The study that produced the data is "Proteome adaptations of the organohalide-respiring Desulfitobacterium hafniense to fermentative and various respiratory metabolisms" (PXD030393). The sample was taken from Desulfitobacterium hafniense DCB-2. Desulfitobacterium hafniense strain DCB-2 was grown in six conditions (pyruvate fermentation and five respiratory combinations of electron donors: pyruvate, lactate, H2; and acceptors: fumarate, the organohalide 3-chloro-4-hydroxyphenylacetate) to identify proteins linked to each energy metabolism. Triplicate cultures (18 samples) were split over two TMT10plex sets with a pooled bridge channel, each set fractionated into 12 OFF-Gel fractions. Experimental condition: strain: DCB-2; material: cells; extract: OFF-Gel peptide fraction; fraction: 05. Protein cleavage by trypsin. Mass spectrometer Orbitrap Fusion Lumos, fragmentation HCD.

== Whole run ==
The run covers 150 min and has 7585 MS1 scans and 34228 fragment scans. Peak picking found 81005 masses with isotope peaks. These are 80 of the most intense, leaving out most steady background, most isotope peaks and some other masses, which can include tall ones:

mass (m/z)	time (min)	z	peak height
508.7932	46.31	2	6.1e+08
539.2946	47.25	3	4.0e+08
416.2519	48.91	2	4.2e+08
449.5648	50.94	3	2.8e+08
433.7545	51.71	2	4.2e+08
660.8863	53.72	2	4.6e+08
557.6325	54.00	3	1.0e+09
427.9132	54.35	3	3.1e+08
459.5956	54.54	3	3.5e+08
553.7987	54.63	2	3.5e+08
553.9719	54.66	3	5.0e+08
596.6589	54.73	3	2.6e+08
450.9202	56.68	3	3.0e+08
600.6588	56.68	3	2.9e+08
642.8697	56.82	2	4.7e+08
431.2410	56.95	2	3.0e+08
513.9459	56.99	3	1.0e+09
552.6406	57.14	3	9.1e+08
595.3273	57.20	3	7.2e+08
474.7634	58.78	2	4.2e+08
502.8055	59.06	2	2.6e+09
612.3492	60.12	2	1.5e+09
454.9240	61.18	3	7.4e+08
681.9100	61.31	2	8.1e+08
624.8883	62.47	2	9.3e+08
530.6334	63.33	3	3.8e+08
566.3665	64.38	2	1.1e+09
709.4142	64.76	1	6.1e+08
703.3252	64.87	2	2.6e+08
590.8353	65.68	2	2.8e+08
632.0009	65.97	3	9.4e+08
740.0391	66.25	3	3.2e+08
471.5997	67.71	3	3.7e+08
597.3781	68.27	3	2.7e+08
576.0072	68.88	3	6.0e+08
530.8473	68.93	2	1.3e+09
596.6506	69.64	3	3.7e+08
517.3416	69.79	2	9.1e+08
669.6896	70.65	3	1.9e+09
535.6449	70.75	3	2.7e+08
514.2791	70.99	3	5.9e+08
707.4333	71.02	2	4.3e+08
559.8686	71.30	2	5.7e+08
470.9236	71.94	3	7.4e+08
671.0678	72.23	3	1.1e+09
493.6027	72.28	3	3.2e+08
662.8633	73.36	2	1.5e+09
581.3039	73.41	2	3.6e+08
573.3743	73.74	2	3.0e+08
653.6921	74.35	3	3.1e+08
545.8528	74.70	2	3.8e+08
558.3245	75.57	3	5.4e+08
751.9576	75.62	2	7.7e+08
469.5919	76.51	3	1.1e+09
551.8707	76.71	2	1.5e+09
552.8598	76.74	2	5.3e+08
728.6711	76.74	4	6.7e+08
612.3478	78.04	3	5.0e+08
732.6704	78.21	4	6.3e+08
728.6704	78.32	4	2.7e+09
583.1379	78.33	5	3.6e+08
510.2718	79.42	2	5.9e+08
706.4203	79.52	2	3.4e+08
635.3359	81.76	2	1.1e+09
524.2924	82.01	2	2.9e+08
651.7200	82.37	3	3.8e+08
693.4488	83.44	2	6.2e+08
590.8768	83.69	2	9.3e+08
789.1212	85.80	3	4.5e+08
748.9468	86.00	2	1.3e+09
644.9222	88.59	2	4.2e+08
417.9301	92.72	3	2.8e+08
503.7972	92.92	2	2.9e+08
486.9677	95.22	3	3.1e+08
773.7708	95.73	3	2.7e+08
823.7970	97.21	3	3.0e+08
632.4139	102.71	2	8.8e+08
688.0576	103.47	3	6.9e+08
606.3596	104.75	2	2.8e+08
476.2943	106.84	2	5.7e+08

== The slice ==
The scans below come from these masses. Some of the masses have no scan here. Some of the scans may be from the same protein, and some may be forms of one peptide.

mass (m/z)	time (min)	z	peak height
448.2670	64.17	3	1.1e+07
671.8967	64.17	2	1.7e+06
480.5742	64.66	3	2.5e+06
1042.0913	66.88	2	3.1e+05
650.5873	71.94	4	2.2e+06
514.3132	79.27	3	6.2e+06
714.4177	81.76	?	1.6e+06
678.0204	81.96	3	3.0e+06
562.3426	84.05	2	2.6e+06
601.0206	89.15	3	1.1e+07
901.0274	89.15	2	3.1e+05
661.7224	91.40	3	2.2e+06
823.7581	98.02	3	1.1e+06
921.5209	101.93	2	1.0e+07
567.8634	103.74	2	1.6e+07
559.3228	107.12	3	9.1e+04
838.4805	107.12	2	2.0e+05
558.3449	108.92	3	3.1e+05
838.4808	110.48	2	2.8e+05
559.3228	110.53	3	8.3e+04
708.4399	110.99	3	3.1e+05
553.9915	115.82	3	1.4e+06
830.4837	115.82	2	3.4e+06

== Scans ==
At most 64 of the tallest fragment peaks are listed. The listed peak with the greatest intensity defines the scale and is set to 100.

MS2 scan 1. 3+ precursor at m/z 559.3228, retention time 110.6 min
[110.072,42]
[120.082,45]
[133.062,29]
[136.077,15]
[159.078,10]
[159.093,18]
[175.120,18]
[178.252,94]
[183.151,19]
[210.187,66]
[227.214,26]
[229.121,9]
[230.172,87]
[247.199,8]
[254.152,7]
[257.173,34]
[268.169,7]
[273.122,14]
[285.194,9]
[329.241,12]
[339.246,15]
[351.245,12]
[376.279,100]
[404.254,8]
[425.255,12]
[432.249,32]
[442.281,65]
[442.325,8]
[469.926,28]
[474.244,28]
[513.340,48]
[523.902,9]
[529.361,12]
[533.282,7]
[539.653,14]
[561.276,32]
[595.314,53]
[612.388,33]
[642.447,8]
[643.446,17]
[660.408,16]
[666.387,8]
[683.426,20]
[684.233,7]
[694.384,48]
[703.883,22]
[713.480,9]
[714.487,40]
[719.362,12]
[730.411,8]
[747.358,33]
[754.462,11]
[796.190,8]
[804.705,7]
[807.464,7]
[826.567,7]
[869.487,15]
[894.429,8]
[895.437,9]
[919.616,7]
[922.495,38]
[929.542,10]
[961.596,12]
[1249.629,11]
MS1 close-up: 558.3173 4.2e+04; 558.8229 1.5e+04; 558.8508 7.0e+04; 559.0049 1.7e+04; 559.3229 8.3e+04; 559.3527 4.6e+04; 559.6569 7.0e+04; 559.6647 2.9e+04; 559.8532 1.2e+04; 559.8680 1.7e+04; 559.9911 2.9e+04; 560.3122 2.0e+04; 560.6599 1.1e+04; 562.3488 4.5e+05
Fragment annotation: 136.077 Imm-Y, 159.093 Imm-W, 175.120 y1, 230.172 cleaved tag, 268.169 internal-GLP, 404.254 a1, 425.255 y4-NH3, 432.249 b1, 442.281 y4, 595.314 b2, 612.388 y6, 666.387 a3, 683.426 y7, 694.384 b3, 754.462 y8, 807.464 b4, 869.487 y9, 922.495 b5
Likeliest peptide: (tmt)-W(ox)YVIDAAGLPLGR
Certainty: 0.90
Other possibilities: nothing close

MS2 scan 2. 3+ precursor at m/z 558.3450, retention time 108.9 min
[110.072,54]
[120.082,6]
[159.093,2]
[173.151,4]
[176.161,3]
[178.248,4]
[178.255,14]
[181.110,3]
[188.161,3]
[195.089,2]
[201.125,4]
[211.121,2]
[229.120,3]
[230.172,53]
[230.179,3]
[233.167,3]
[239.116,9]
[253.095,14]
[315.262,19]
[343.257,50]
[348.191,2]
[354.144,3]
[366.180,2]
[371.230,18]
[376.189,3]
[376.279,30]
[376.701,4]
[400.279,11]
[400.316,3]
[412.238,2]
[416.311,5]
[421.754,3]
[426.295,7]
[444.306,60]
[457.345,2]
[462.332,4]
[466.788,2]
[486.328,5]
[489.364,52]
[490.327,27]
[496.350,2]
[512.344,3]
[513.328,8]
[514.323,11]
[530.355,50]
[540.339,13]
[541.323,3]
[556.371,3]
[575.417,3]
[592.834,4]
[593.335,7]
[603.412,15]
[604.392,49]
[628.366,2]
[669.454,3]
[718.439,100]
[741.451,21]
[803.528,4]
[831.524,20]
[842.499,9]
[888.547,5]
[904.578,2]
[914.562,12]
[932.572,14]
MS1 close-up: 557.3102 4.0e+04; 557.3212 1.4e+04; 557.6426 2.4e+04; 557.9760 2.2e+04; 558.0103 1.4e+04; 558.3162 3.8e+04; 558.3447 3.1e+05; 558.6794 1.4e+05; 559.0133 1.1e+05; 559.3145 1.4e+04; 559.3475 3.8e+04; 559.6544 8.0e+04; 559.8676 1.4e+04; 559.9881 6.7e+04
Fragment annotation: 110.072 Imm-H, 120.082 Imm-F, 201.125 internal-ID-CO, 211.121 internal-TH-CO, 229.120 internal-ID, 230.172 cleaved tag, 239.116 internal-TH, 253.095 internal-HD, 315.262 a1, 343.257 b1, 354.144 internal-THD, 366.180 internal-HDL, 371.230 y4^2+, 376.189 internal-FID, 376.279 y1, 421.754 y5^2+, 462.332 a2, 489.364 y2, 490.327 b2, 575.417 a3, 592.834 b8^2+, 603.412 b3, 604.392 y3, 718.439 b4, 741.451 y4, 803.528 a5, 831.524 b5, 842.499 y5, 904.578 a6, 914.562 b6-H2O, 932.572 b6
Likeliest peptide: (tmt)-LFIDITHDLK(tmt)
Certainty: 0.99
Other possibilities: nothing close

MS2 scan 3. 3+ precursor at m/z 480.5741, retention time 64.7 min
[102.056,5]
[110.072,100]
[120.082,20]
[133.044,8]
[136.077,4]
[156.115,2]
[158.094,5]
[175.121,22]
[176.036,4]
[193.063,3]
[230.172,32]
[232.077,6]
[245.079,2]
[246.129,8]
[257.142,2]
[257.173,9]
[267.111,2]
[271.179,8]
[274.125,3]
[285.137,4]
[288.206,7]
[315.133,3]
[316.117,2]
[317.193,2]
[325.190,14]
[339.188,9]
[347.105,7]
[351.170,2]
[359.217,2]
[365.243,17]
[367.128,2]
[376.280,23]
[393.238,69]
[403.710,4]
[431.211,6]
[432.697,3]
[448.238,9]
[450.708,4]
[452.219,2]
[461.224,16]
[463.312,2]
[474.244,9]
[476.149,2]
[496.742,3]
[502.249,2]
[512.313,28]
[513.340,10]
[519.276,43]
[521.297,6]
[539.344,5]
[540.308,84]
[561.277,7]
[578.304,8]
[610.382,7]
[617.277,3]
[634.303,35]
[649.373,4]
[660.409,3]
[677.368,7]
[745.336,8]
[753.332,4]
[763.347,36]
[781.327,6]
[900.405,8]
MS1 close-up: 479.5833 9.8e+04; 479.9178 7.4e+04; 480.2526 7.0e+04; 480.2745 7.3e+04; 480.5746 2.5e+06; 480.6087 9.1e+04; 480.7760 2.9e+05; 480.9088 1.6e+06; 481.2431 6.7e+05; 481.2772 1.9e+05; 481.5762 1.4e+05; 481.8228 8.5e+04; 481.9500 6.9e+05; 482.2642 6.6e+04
Fragment annotation: 102.056 Imm-E, 110.072 Imm-H, 120.082 Imm-F, 133.044 Imm-C(cam), 136.077 Imm-Y, 158.094 y1-NH3, 175.121 y1, 230.172 cleaved tag, 232.077 internal-AC(cam), 245.079 internal-ED, 246.129 internal-C(cam)I-CO, 257.142 internal-FH-CO, 267.111 internal-HE, 271.179 y2-NH3, 274.125 internal-C(cam)I, 285.137 internal-FH, 288.206 y2, 316.117 internal-EDA, 339.188 b3^2+, 347.105 internal-DAC(cam), 365.243 a1, 393.238 b1, 403.710 b4^2+, 431.211 y3-NH3, 448.238 y3, 450.708 y7^2+, 452.219 b5-H2O^2+, 461.224 b5^2+, 476.149 internal-EDAC(cam), 496.742 b6^2+, 502.249 y4-NH3, 512.313 a2, 519.276 y4, 540.308 b2, 617.277 y5-NH3, 634.303 y5, 649.373 a3, 677.368 b3, 745.336 y6-H2O, 763.347 y6, 900.405 y7
Likeliest peptide: (tmt)-YFHEDAC(cam)IR
Certainty: 0.99
Other possibilities: nothing close

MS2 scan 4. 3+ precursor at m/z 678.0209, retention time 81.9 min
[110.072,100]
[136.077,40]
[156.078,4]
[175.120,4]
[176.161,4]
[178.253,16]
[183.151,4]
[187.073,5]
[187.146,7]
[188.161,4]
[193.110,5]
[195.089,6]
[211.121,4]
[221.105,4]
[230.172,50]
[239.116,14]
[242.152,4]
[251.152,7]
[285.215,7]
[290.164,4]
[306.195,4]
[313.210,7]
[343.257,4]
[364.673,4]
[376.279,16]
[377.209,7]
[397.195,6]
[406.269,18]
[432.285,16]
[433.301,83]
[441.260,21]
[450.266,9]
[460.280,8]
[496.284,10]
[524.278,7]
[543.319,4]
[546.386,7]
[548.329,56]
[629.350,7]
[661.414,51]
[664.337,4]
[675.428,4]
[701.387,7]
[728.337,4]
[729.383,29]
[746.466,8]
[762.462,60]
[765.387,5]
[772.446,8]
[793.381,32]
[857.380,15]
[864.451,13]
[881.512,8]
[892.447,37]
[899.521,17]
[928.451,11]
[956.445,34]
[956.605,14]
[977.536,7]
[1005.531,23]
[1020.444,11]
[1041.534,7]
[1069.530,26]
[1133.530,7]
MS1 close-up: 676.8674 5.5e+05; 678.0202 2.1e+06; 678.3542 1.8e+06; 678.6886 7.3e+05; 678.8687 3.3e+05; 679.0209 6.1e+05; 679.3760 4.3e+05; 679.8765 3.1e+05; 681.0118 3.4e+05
Fragment annotation: 110.072 Imm-H, 136.077 Imm-Y, 187.073 internal-GE, 211.121 internal-HT-CO, 221.105 internal-HT-H2O, 230.172 cleaved tag, 239.116 internal-HT, 251.152 internal-LH, 376.279 y1, 377.209 b1, 433.301 y2, 441.260 y6-H2O^2+, 450.266 y6^2+, 460.280 b2-CH4SO, 496.284 a2, 524.278 b2, 548.329 y3, 661.414 y4, 664.337 b4-CH4SO, 728.337 b4, 762.462 y5, 793.381 b5-CH4SO, 857.380 b5, 881.512 y6-H2O, 899.521 y6, 956.445 b6-CH4SO, 1020.444 b6, 1069.530 b7-CH4SO, 1133.530 b7
Likeliest peptide: (tmt)-M(ox)FM(ox)GEYLHTIDGK(tmt)
Certainty: 0.99
Other possibilities: nothing close

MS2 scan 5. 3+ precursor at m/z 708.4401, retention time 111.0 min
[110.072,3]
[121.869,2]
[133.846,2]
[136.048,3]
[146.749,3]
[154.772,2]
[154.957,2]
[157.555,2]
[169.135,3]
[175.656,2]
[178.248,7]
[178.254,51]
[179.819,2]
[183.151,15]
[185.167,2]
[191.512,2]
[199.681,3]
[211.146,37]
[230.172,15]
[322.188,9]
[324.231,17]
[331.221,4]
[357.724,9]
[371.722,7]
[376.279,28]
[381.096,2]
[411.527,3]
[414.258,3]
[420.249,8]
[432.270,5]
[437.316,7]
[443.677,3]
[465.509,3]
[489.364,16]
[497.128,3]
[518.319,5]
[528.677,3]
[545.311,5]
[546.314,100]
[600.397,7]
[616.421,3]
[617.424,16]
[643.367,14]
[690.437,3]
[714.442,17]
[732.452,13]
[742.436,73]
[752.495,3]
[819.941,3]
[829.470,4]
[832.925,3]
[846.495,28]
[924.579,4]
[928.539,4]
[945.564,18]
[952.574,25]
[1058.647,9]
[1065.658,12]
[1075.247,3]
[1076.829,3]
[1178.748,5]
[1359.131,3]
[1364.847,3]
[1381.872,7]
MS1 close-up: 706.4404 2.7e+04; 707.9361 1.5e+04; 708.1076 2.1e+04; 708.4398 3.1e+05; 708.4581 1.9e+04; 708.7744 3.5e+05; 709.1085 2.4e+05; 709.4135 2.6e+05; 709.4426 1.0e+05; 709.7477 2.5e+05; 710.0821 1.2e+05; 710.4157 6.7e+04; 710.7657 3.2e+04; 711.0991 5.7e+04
Fragment annotation: 183.151 internal-PL-CO, 211.146 internal-PL, 230.172 cleaved tag, 324.231 internal-PLI, 331.221 b1, 357.724 y4-H2O^2+, 376.279 y1, 414.258 b2-H2O, 432.270 b2, 437.316 internal-PLIL, 489.364 y2, 518.319 a3, 546.314 b3, 600.397 y3-NH3, 617.424 y3, 643.367 b4, 714.442 y4-H2O, 732.452 y4, 742.436 b5, 829.470 y5-NH3, 846.495 y5, 924.579 a7, 928.539 y6-NH3, 945.564 y6, 952.574 b7, 1058.647 y7, 1065.658 b8, 1178.748 b9, 1364.847 y10-NH3, 1381.872 y10
Likeliest peptide: (tmt)-TTNPVPLILVNDQLK(tmt)
Certainty: 0.99
Other possibilities: nothing close

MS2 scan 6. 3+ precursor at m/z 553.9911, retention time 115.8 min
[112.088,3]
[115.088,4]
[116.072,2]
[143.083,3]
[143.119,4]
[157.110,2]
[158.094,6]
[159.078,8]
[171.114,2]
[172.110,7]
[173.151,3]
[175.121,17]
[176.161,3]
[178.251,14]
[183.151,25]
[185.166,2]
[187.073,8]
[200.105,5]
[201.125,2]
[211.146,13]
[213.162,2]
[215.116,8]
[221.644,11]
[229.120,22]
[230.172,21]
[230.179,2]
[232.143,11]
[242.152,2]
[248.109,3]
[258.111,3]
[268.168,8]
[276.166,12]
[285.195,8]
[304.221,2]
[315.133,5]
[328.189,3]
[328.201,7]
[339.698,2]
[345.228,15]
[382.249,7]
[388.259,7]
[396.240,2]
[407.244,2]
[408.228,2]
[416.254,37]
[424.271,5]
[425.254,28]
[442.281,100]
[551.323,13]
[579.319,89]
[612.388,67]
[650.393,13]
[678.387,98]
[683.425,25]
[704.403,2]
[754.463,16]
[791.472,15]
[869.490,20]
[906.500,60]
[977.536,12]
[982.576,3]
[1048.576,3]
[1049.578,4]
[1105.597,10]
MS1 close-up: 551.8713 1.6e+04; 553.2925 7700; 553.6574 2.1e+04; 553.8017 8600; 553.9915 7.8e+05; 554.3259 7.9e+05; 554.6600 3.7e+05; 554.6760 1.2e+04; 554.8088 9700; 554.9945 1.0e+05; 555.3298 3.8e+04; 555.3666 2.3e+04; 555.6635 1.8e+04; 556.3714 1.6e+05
Relative to scan 1, the neutral mass is about 16.00 Da lighter. The peaks in common include scan 1's y1, y4, y6, y7, y8 and y9. Moved by the same mass: that scan's b1 to 416.254, b2 to 579.319, b3 to 678.387, b4 to 791.472, b5 to 906.500.
Fragment annotation: 112.088 Imm-R-NH3, 115.088 internal-AA-CO, 143.083 internal-AA, 143.119 internal-GL-CO, 157.110 y1-H2O, 158.094 y1-NH3, 159.078 internal-DA-CO, 171.114 internal-GL, 175.121 y1, 183.151 internal-LP-CO, 185.166 internal-VI-CO, 187.073 internal-DA, 200.105 internal-AAG, 201.125 internal-ID-CO, 211.146 internal-LP, 213.162 internal-VI, 215.116 y2-NH3, 221.644 y4^2+, 229.120 internal-ID, 230.172 cleaved tag, 232.143 y2, 242.152 internal-AGL, 258.111 internal-DAA, 268.168 internal-GLP, 315.133 internal-DAAG, 328.189 internal-VID, 328.201 y3-NH3, 345.228 y3, 388.259 a1, 416.254 b1, 424.271 y4-H2O, 425.254 y4-NH3, 442.281 y4, 551.323 a2, 579.319 b2, 612.388 y6, 650.393 a3, 678.387 b3, 683.425 y7, 754.463 y8, 791.472 b4, 869.490 y9, 906.500 b5, 977.536 b6, 982.576 y10, 1048.576 b7, 1105.597 b8
Likeliest peptide: (tmt)-WYVIDAAGLPLGR
Certainty: 0.99
Other possibilities: nothing close

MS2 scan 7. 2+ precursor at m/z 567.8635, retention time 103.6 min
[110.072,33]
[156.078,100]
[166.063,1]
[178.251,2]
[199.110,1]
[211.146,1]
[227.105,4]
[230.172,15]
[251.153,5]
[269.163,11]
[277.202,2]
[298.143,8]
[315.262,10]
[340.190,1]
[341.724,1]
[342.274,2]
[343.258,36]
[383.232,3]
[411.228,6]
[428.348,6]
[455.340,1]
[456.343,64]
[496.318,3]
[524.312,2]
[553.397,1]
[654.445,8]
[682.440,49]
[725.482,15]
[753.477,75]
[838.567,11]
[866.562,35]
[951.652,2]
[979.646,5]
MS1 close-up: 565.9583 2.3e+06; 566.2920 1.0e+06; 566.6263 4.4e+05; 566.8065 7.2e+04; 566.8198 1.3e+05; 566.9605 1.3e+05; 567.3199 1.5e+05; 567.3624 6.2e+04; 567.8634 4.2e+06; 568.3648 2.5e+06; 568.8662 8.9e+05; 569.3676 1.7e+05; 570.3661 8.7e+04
Fragment annotation: nothing assigned
Likeliest peptide: not identified

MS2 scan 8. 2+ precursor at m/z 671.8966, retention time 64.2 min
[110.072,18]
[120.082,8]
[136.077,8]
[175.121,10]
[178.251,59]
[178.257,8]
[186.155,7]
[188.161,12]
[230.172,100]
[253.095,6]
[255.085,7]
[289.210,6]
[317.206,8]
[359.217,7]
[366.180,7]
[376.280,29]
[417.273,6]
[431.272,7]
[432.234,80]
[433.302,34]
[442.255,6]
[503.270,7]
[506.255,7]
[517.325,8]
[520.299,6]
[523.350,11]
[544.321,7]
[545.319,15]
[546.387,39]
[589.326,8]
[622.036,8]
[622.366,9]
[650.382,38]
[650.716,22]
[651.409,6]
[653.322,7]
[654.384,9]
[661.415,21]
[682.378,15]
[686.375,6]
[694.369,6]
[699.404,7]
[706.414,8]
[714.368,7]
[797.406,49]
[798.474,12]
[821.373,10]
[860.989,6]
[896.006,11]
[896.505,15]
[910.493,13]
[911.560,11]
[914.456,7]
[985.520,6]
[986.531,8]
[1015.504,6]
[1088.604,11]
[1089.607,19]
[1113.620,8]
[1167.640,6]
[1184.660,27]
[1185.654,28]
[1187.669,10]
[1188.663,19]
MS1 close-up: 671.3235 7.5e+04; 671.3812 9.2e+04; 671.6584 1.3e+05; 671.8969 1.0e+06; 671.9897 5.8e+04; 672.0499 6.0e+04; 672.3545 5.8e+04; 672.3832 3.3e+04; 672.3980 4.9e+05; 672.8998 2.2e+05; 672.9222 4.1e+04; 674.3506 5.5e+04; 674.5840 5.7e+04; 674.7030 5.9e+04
Fragment annotation: 110.072 Imm-H, 230.172 cleaved tag, 289.210 a1, 317.206 b1, 366.180 internal-DLH, 376.280 y1, 432.234 b2, 433.302 y2, 517.325 a3, 545.319 b3, 546.387 y3, 654.384 a4, 661.415 y4, 682.378 b4, 797.406 b5, 798.474 y5, 910.493 b6, 911.560 y6
Likeliest peptide: (tmt)-SDLHDIGK(tmt)
Certainty: 0.99
Other possibilities: nothing close

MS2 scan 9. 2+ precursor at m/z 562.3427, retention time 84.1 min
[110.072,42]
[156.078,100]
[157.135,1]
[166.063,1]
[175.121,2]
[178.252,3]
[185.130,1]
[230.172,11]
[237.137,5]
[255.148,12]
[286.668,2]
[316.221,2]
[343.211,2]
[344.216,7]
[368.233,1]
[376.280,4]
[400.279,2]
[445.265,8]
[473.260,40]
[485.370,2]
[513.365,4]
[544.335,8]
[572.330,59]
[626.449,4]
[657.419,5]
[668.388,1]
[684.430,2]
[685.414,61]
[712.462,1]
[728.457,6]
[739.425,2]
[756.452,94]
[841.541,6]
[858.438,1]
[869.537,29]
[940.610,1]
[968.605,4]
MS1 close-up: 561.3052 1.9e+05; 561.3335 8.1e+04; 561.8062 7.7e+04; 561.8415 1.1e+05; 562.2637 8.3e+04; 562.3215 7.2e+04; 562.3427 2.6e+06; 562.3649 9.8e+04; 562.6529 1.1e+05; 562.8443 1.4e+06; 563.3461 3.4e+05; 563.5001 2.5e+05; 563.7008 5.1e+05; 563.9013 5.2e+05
Fragment annotation: 110.072 Imm-H, 156.078 y1, 157.135 internal-IA-CO, 185.130 internal-IA, 230.172 cleaved tag, 237.137 y2-H2O, 255.148 y2, 316.221 a1, 344.216 b1, 368.233 y3, 445.265 a2, 473.260 b2, 544.335 a3, 572.330 b3, 657.419 a4, 668.388 b4-NH3, 685.414 b4, 728.457 a5, 739.425 b5-NH3, 756.452 b5, 841.541 a6, 869.537 b6, 940.610 a7, 968.605 b7
Likeliest peptide: (tmt)-NEVIALVH
Certainty: 0.99
Other possibilities: nothing close

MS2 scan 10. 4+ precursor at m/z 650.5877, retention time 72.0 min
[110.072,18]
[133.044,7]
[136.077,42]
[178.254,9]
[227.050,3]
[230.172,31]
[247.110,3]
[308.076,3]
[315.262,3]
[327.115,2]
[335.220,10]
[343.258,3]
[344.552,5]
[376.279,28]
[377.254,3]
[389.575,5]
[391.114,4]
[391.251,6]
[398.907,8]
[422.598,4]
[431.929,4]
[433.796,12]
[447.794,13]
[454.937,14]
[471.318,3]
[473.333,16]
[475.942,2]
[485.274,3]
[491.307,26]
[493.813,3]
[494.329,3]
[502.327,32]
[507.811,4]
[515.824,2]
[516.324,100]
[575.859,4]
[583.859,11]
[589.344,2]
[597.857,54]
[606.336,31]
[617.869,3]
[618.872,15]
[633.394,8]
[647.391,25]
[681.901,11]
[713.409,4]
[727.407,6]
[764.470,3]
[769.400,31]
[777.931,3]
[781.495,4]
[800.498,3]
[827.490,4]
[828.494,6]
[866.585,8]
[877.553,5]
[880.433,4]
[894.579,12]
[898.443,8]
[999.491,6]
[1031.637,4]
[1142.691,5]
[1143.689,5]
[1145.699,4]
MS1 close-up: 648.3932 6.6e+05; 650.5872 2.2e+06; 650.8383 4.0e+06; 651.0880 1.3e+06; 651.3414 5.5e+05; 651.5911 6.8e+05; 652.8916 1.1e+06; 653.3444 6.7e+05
Fragment annotation: 110.072 Imm-H, 133.044 Imm-C(cam), 136.077 Imm-Y, 230.172 cleaved tag, 308.076 internal-C(cam)M(ox), 344.552 b7^3+, 376.279 y1, 391.251 b5^2+, 398.907 b8^3+, 431.929 b9^3+, 447.794 b6^2+, 485.274 b10^3+, 491.307 y2, 507.811 b7-NH3^2+, 516.324 b7^2+, 589.344 b8-NH3^2+, 597.857 b8^2+, 606.336 y3, 647.391 b9^2+, 727.407 b10^2+, 764.470 b5-NH3, 769.400 y4, 781.495 b5, 866.585 a6, 877.553 b6-NH3, 880.433 y5-H2O, 894.579 b6, 898.443 y5, 999.491 y6, 1031.637 b7
Likeliest peptide: (tmt)-GRPLQLHYVC(cam)M(ox)TEYDDK(tmt)
Certainty: 0.99
Other possibilities: nothing close

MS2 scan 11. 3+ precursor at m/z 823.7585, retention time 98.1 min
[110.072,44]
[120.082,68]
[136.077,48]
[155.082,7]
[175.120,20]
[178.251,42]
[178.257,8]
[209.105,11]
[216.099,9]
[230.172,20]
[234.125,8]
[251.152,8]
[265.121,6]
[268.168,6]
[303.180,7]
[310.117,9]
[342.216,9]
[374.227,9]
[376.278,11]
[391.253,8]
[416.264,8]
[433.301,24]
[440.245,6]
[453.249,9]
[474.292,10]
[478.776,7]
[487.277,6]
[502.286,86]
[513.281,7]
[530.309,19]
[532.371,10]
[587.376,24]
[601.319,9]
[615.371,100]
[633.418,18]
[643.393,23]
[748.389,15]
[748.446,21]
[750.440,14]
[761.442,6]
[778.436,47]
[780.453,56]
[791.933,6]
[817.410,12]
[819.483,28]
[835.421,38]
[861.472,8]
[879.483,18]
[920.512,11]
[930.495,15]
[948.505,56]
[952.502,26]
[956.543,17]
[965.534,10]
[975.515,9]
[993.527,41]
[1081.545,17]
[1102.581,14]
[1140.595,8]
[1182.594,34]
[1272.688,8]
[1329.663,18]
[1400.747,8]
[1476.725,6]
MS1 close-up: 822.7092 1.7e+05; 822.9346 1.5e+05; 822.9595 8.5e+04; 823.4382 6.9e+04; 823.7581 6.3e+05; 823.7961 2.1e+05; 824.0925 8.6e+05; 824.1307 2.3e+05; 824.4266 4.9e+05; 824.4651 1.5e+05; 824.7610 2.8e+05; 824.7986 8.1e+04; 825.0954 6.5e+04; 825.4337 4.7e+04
Fragment annotation: 110.072 Imm-H, 120.082 Imm-F, 136.077 Imm-Y, 175.120 y1, 216.099 internal-SQ, 230.172 cleaved tag, 251.152 internal-HL, 265.121 internal-YT, 303.180 y2, 310.117 internal-GDH, 374.227 b2, 416.264 y3, 474.292 a3, 502.286 b3, 513.281 y4-NH3, 530.309 y4, 587.376 a4, 615.371 b4, 643.393 y5, 750.440 a5, 778.436 b5, 780.453 y6, 861.472 b6-H2O, 879.483 b6, 952.502 y8, 965.534 a7, 975.515 b7-H2O, 993.527 b7, 1081.545 y9, 1140.595 b8, 1182.594 y10, 1329.663 y11, 1476.725 y12
Likeliest peptide: (tmt)-GSQLYTNFFTEGDHLNLQR
Certainty: 0.99
Other possibilities: nothing close

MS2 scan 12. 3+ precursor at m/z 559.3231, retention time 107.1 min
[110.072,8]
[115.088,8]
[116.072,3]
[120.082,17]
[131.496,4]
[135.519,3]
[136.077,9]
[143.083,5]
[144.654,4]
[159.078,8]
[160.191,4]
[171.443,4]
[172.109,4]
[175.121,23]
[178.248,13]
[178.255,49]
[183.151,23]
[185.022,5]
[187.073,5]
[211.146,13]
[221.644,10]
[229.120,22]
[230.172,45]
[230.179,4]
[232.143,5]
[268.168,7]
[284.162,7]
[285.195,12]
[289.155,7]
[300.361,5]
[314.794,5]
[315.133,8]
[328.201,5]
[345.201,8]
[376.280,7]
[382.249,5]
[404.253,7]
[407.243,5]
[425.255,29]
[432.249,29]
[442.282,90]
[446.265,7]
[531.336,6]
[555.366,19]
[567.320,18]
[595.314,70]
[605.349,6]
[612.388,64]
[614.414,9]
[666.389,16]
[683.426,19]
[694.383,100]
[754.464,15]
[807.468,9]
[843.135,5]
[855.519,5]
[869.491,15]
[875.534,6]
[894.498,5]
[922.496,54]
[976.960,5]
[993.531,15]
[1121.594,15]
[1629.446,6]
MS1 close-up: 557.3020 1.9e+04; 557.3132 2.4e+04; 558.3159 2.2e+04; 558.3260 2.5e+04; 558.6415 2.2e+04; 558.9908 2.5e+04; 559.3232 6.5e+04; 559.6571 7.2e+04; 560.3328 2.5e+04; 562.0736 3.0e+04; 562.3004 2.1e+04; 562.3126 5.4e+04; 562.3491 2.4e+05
The same precursor as scan 1, but 3 min earlier. Recurring here: that scan's b4, b5, y1, y4, y6, y7, y8 and y9.
Fragment annotation: 115.088 internal-AA-CO, 136.077 Imm-Y, 143.083 internal-AA, 159.078 internal-DA-CO, 175.121 y1, 183.151 internal-LP-CO, 187.073 internal-DA, 211.146 internal-LP, 221.644 y4^2+, 229.120 internal-ID, 230.172 cleaved tag, 232.143 y2, 268.168 internal-GLP, 315.133 internal-DAAG, 328.201 y3-NH3, 404.253 a1, 425.255 y4-NH3, 432.249 b1, 442.282 y4, 555.366 y5, 567.320 a2, 595.314 b2, 612.388 y6, 666.389 a3, 683.426 y7, 694.383 b3, 754.464 y8, 807.468 b4, 869.491 y9, 894.498 a5, 922.496 b5, 993.531 b6, 1121.594 b8
Likeliest peptide: (tmt)-W(ox)YVIDAAGLPLGR
Certainty: 0.90
Other possibilities: nothing close

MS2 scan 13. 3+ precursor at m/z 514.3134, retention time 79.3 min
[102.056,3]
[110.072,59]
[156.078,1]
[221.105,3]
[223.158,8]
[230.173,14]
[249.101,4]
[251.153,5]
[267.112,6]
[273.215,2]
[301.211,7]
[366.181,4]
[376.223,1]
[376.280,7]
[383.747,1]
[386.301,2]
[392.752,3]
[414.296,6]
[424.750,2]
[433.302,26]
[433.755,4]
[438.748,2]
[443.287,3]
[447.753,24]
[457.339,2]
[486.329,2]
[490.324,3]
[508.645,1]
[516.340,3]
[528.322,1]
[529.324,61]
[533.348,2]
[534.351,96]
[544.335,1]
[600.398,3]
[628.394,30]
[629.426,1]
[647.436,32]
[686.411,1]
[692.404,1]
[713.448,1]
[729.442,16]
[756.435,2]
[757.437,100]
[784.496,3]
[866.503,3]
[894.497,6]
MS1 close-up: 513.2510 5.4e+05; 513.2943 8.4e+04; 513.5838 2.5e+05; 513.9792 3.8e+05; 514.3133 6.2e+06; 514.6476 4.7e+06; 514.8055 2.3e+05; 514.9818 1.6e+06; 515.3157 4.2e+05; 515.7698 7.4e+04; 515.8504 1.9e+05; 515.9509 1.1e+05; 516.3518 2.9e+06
Fragment annotation: 102.056 Imm-E, 110.072 Imm-H, 223.158 internal-HI-CO, 230.173 cleaved tag, 249.101 internal-EH-H2O, 251.153 internal-HI, 267.112 internal-EH, 273.215 a1, 301.211 b1, 366.181 internal-VEH, 376.280 y1, 383.747 y5-H2O^2+, 386.301 a2, 392.752 y5^2+, 414.296 b2, 433.302 y2, 438.748 b6-H2O^2+, 447.753 b6^2+, 516.340 y3-H2O, 529.324 b3, 534.351 y3, 600.398 a4, 628.394 b4, 629.426 y4-H2O, 647.436 y4, 729.442 a5, 757.437 b5, 784.496 y5, 866.503 a6, 894.497 b6
Likeliest peptide: (tmt)-AIDVEHITGK(tmt)
Certainty: 0.99
Other possibilities: nothing close

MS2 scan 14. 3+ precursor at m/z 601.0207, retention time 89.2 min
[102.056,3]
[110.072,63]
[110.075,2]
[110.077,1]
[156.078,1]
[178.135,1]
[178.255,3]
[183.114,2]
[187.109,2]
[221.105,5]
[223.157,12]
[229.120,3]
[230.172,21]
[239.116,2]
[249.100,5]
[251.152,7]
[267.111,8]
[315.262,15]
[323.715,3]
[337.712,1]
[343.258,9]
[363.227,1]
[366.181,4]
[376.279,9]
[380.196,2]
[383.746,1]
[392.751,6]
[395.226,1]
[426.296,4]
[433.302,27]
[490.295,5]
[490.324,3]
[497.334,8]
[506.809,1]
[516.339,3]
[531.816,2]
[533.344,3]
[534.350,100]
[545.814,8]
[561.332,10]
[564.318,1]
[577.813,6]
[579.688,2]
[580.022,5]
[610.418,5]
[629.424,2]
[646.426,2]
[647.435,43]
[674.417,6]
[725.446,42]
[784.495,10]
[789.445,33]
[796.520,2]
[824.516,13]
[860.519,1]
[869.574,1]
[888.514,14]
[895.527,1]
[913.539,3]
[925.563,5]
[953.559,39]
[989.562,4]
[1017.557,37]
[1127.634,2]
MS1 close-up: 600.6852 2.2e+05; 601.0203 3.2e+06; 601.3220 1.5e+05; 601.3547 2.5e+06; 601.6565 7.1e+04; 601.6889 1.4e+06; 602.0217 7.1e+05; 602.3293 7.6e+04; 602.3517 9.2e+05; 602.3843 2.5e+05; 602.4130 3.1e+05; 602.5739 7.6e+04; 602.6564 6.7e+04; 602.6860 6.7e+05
Relative to scan 13, this peptide measures about 260.12 Da heavier. The peaks in common include scan 13's y1, y2, y3, y4, y5 and y5^2+. Moved by the same mass: that scan's b1 to 561.332 (b3 here), b2 to 674.417 (b4 here), b3 to 789.445 (b5 here), b4 to 888.514 (b6 here), b5 to 1017.557 (b7 here).
Fragment annotation: 102.056 Imm-E, 110.072 Imm-H, 223.157 internal-HI-CO, 229.120 internal-ID, 230.172 cleaved tag, 239.116 internal-EH-CO, 249.100 internal-EH-H2O, 251.152 internal-HI, 267.111 internal-EH, 315.262 a1, 343.258 b1, 366.181 internal-VEH, 376.279 y1, 380.196 internal-EHI, 383.746 y5-H2O^2+, 392.751 y5^2+, 426.296 b2-CH4SO, 433.302 y2, 490.295 b2, 497.334 b3-CH4SO, 506.809 y7^2+, 516.339 y3-H2O, 534.350 y3, 561.332 b3, 564.318 y8^2+, 577.813 b8^2+, 579.688 prec-CH4SO^3+, 610.418 b4-CH4SO, 629.424 y4-H2O, 646.426 a4, 647.435 y4, 674.417 b4, 725.446 b5-CH4SO, 784.495 y5, 789.445 b5, 824.516 b6-CH4SO, 860.519 a6, 888.514 b6, 895.527 y6-H2O, 913.539 y6, 953.559 b7-CH4SO, 989.562 a7, 1017.557 b7, 1127.634 y8
Likeliest peptide: (tmt)-IM(ox)AIDVEHITGK(tmt)
Certainty: 0.99
Other possibilities: nothing close

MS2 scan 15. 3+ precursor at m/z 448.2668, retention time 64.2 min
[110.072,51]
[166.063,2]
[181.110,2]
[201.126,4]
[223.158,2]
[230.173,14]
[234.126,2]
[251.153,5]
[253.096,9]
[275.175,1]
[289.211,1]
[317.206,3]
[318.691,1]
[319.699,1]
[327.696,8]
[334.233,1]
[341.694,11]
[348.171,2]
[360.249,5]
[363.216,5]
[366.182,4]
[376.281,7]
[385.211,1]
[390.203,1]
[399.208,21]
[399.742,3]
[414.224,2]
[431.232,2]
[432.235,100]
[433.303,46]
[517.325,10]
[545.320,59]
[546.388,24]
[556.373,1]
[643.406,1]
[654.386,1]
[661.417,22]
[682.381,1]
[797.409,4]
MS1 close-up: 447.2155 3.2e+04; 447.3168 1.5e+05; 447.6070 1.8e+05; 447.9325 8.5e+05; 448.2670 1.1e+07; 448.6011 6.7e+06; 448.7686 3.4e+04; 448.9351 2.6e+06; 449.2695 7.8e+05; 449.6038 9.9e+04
The same neutral mass as scan 8, in a different charge state and at about the same time. The peaks in common include that scan's b2, b3, b4, b5, y1, y2, y3 and y4.
Fragment annotation: 110.072 Imm-H, 223.158 internal-LH-CO, 230.173 cleaved tag, 251.153 internal-LH, 253.096 internal-HD, 289.211 a1, 317.206 b1, 341.694 b4^2+, 366.182 internal-DLH, 376.281 y1, 390.203 b5-H2O^2+, 399.208 b5^2+, 399.742 y5^2+, 414.224 b2-H2O, 432.235 b2, 433.303 y2, 517.325 a3, 545.320 b3, 546.388 y3, 643.406 y4-H2O, 654.386 a4, 661.417 y4, 682.381 b4, 797.409 b5
Likeliest peptide: (tmt)-SDLHDIGK(tmt)
Certainty: 0.99
Other possibilities: nothing close

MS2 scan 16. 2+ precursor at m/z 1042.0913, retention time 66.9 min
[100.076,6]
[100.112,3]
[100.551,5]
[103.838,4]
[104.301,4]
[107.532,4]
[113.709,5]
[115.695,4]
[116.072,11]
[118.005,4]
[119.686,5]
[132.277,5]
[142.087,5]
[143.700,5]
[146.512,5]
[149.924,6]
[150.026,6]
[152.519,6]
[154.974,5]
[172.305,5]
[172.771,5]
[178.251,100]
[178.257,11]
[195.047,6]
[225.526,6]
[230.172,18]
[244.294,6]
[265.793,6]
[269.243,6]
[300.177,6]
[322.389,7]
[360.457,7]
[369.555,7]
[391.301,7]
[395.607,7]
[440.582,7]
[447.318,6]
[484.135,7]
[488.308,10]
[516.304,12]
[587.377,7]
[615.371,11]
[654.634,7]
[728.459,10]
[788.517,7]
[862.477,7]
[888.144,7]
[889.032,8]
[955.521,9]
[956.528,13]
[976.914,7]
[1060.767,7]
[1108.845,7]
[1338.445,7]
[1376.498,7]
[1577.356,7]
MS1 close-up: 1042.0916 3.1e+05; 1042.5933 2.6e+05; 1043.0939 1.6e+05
Fragment annotation: 230.172 cleaved tag, 447.318 y2, 488.308 a3, 516.304 b3, 587.377 a4, 615.371 b4, 728.459 b5, 955.521 y7
Likeliest peptide: (tmt)-QGTVIITADHGNAEAK(tmt)
Certainty: 0.90
Other possibilities: nothing close

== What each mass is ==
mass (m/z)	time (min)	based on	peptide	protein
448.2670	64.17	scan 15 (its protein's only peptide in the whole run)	(tmt)-SDLHDIGK(tmt)	Cobalamin B12-binding domain protein (B8FPC9) (rests on one peptide)
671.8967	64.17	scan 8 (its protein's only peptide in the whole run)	(tmt)-SDLHDIGK(tmt)	Cobalamin B12-binding domain protein (B8FPC9) (rests on one peptide)
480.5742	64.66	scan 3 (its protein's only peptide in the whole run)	(tmt)-YFHEDAC(cam)IR	SnoaL-like domain-containing protein (B8FZW8) (rests on one peptide)
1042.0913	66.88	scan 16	(tmt)-QGTVIITADHGNAEAK(tmt)	gpmI
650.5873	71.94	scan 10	(tmt)-GRPLQLHYVC(cam)M(ox)TEYDDK(tmt)	gpmI
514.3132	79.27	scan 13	(tmt)-AIDVEHITGK(tmt)	Pyridoxamine 5'-phosphate oxidase-related FMN-binding (B8FPX1)
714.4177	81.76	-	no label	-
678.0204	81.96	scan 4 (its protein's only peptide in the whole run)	(tmt)-M(ox)FM(ox)GEYLHTIDGK(tmt)	mraZ (rests on one peptide)
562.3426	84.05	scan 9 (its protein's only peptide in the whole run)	(tmt)-NEVIALVH	Transcriptional regulator, CdaR (B8FTD6) (rests on one peptide)
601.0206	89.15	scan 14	(tmt)-IM(ox)AIDVEHITGK(tmt)	Pyridoxamine 5'-phosphate oxidase-related FMN-binding (B8FPX1)
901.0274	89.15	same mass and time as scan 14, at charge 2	(tmt)-IM(ox)AIDVEHITGK(tmt)	Pyridoxamine 5'-phosphate oxidase-related FMN-binding (B8FPX1)
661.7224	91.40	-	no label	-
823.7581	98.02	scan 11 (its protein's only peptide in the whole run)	(tmt)-GSQLYTNFFTEGDHLNLQR	site-specific DNA-methyltransferase (adenine-specific) (B8FV52) (rests on one peptide)
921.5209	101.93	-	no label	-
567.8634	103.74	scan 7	no label	-
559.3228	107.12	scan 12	(tmt)-W(ox)YVIDAAGLPLGR	rplM
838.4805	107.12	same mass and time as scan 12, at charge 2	(tmt)-W(ox)YVIDAAGLPLGR	rplM
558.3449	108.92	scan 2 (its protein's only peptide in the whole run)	(tmt)-LFIDITHDLK(tmt)	Pyruvate phosphate dikinase PEP/pyruvate-binding (B8G2G2) (rests on one peptide)
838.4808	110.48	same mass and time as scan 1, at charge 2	(tmt)-W(ox)YVIDAAGLPLGR	rplM
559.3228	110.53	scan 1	(tmt)-W(ox)YVIDAAGLPLGR	rplM
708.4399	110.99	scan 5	(tmt)-TTNPVPLILVNDQLK(tmt)	gpmI
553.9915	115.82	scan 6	(tmt)-WYVIDAAGLPLGR	rplM
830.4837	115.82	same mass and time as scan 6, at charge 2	(tmt)-WYVIDAAGLPLGR	rplM

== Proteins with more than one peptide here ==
- Scans 5, 10 and 16: 3 peptides of 2,3-bisphosphoglycerate-independent phosphoglycerate mutase (gpmI, B8FXW0). These scans cover residues 281-297, 433-448 and 461-475 of its 511 residues.
- Scans 13 and 14: 2 peptides of Pyridoxamine 5'-phosphate oxidase-related FMN-binding (Dhaf_1739, B8FPX1). These scans cover residues 140-151 of its 163 residues.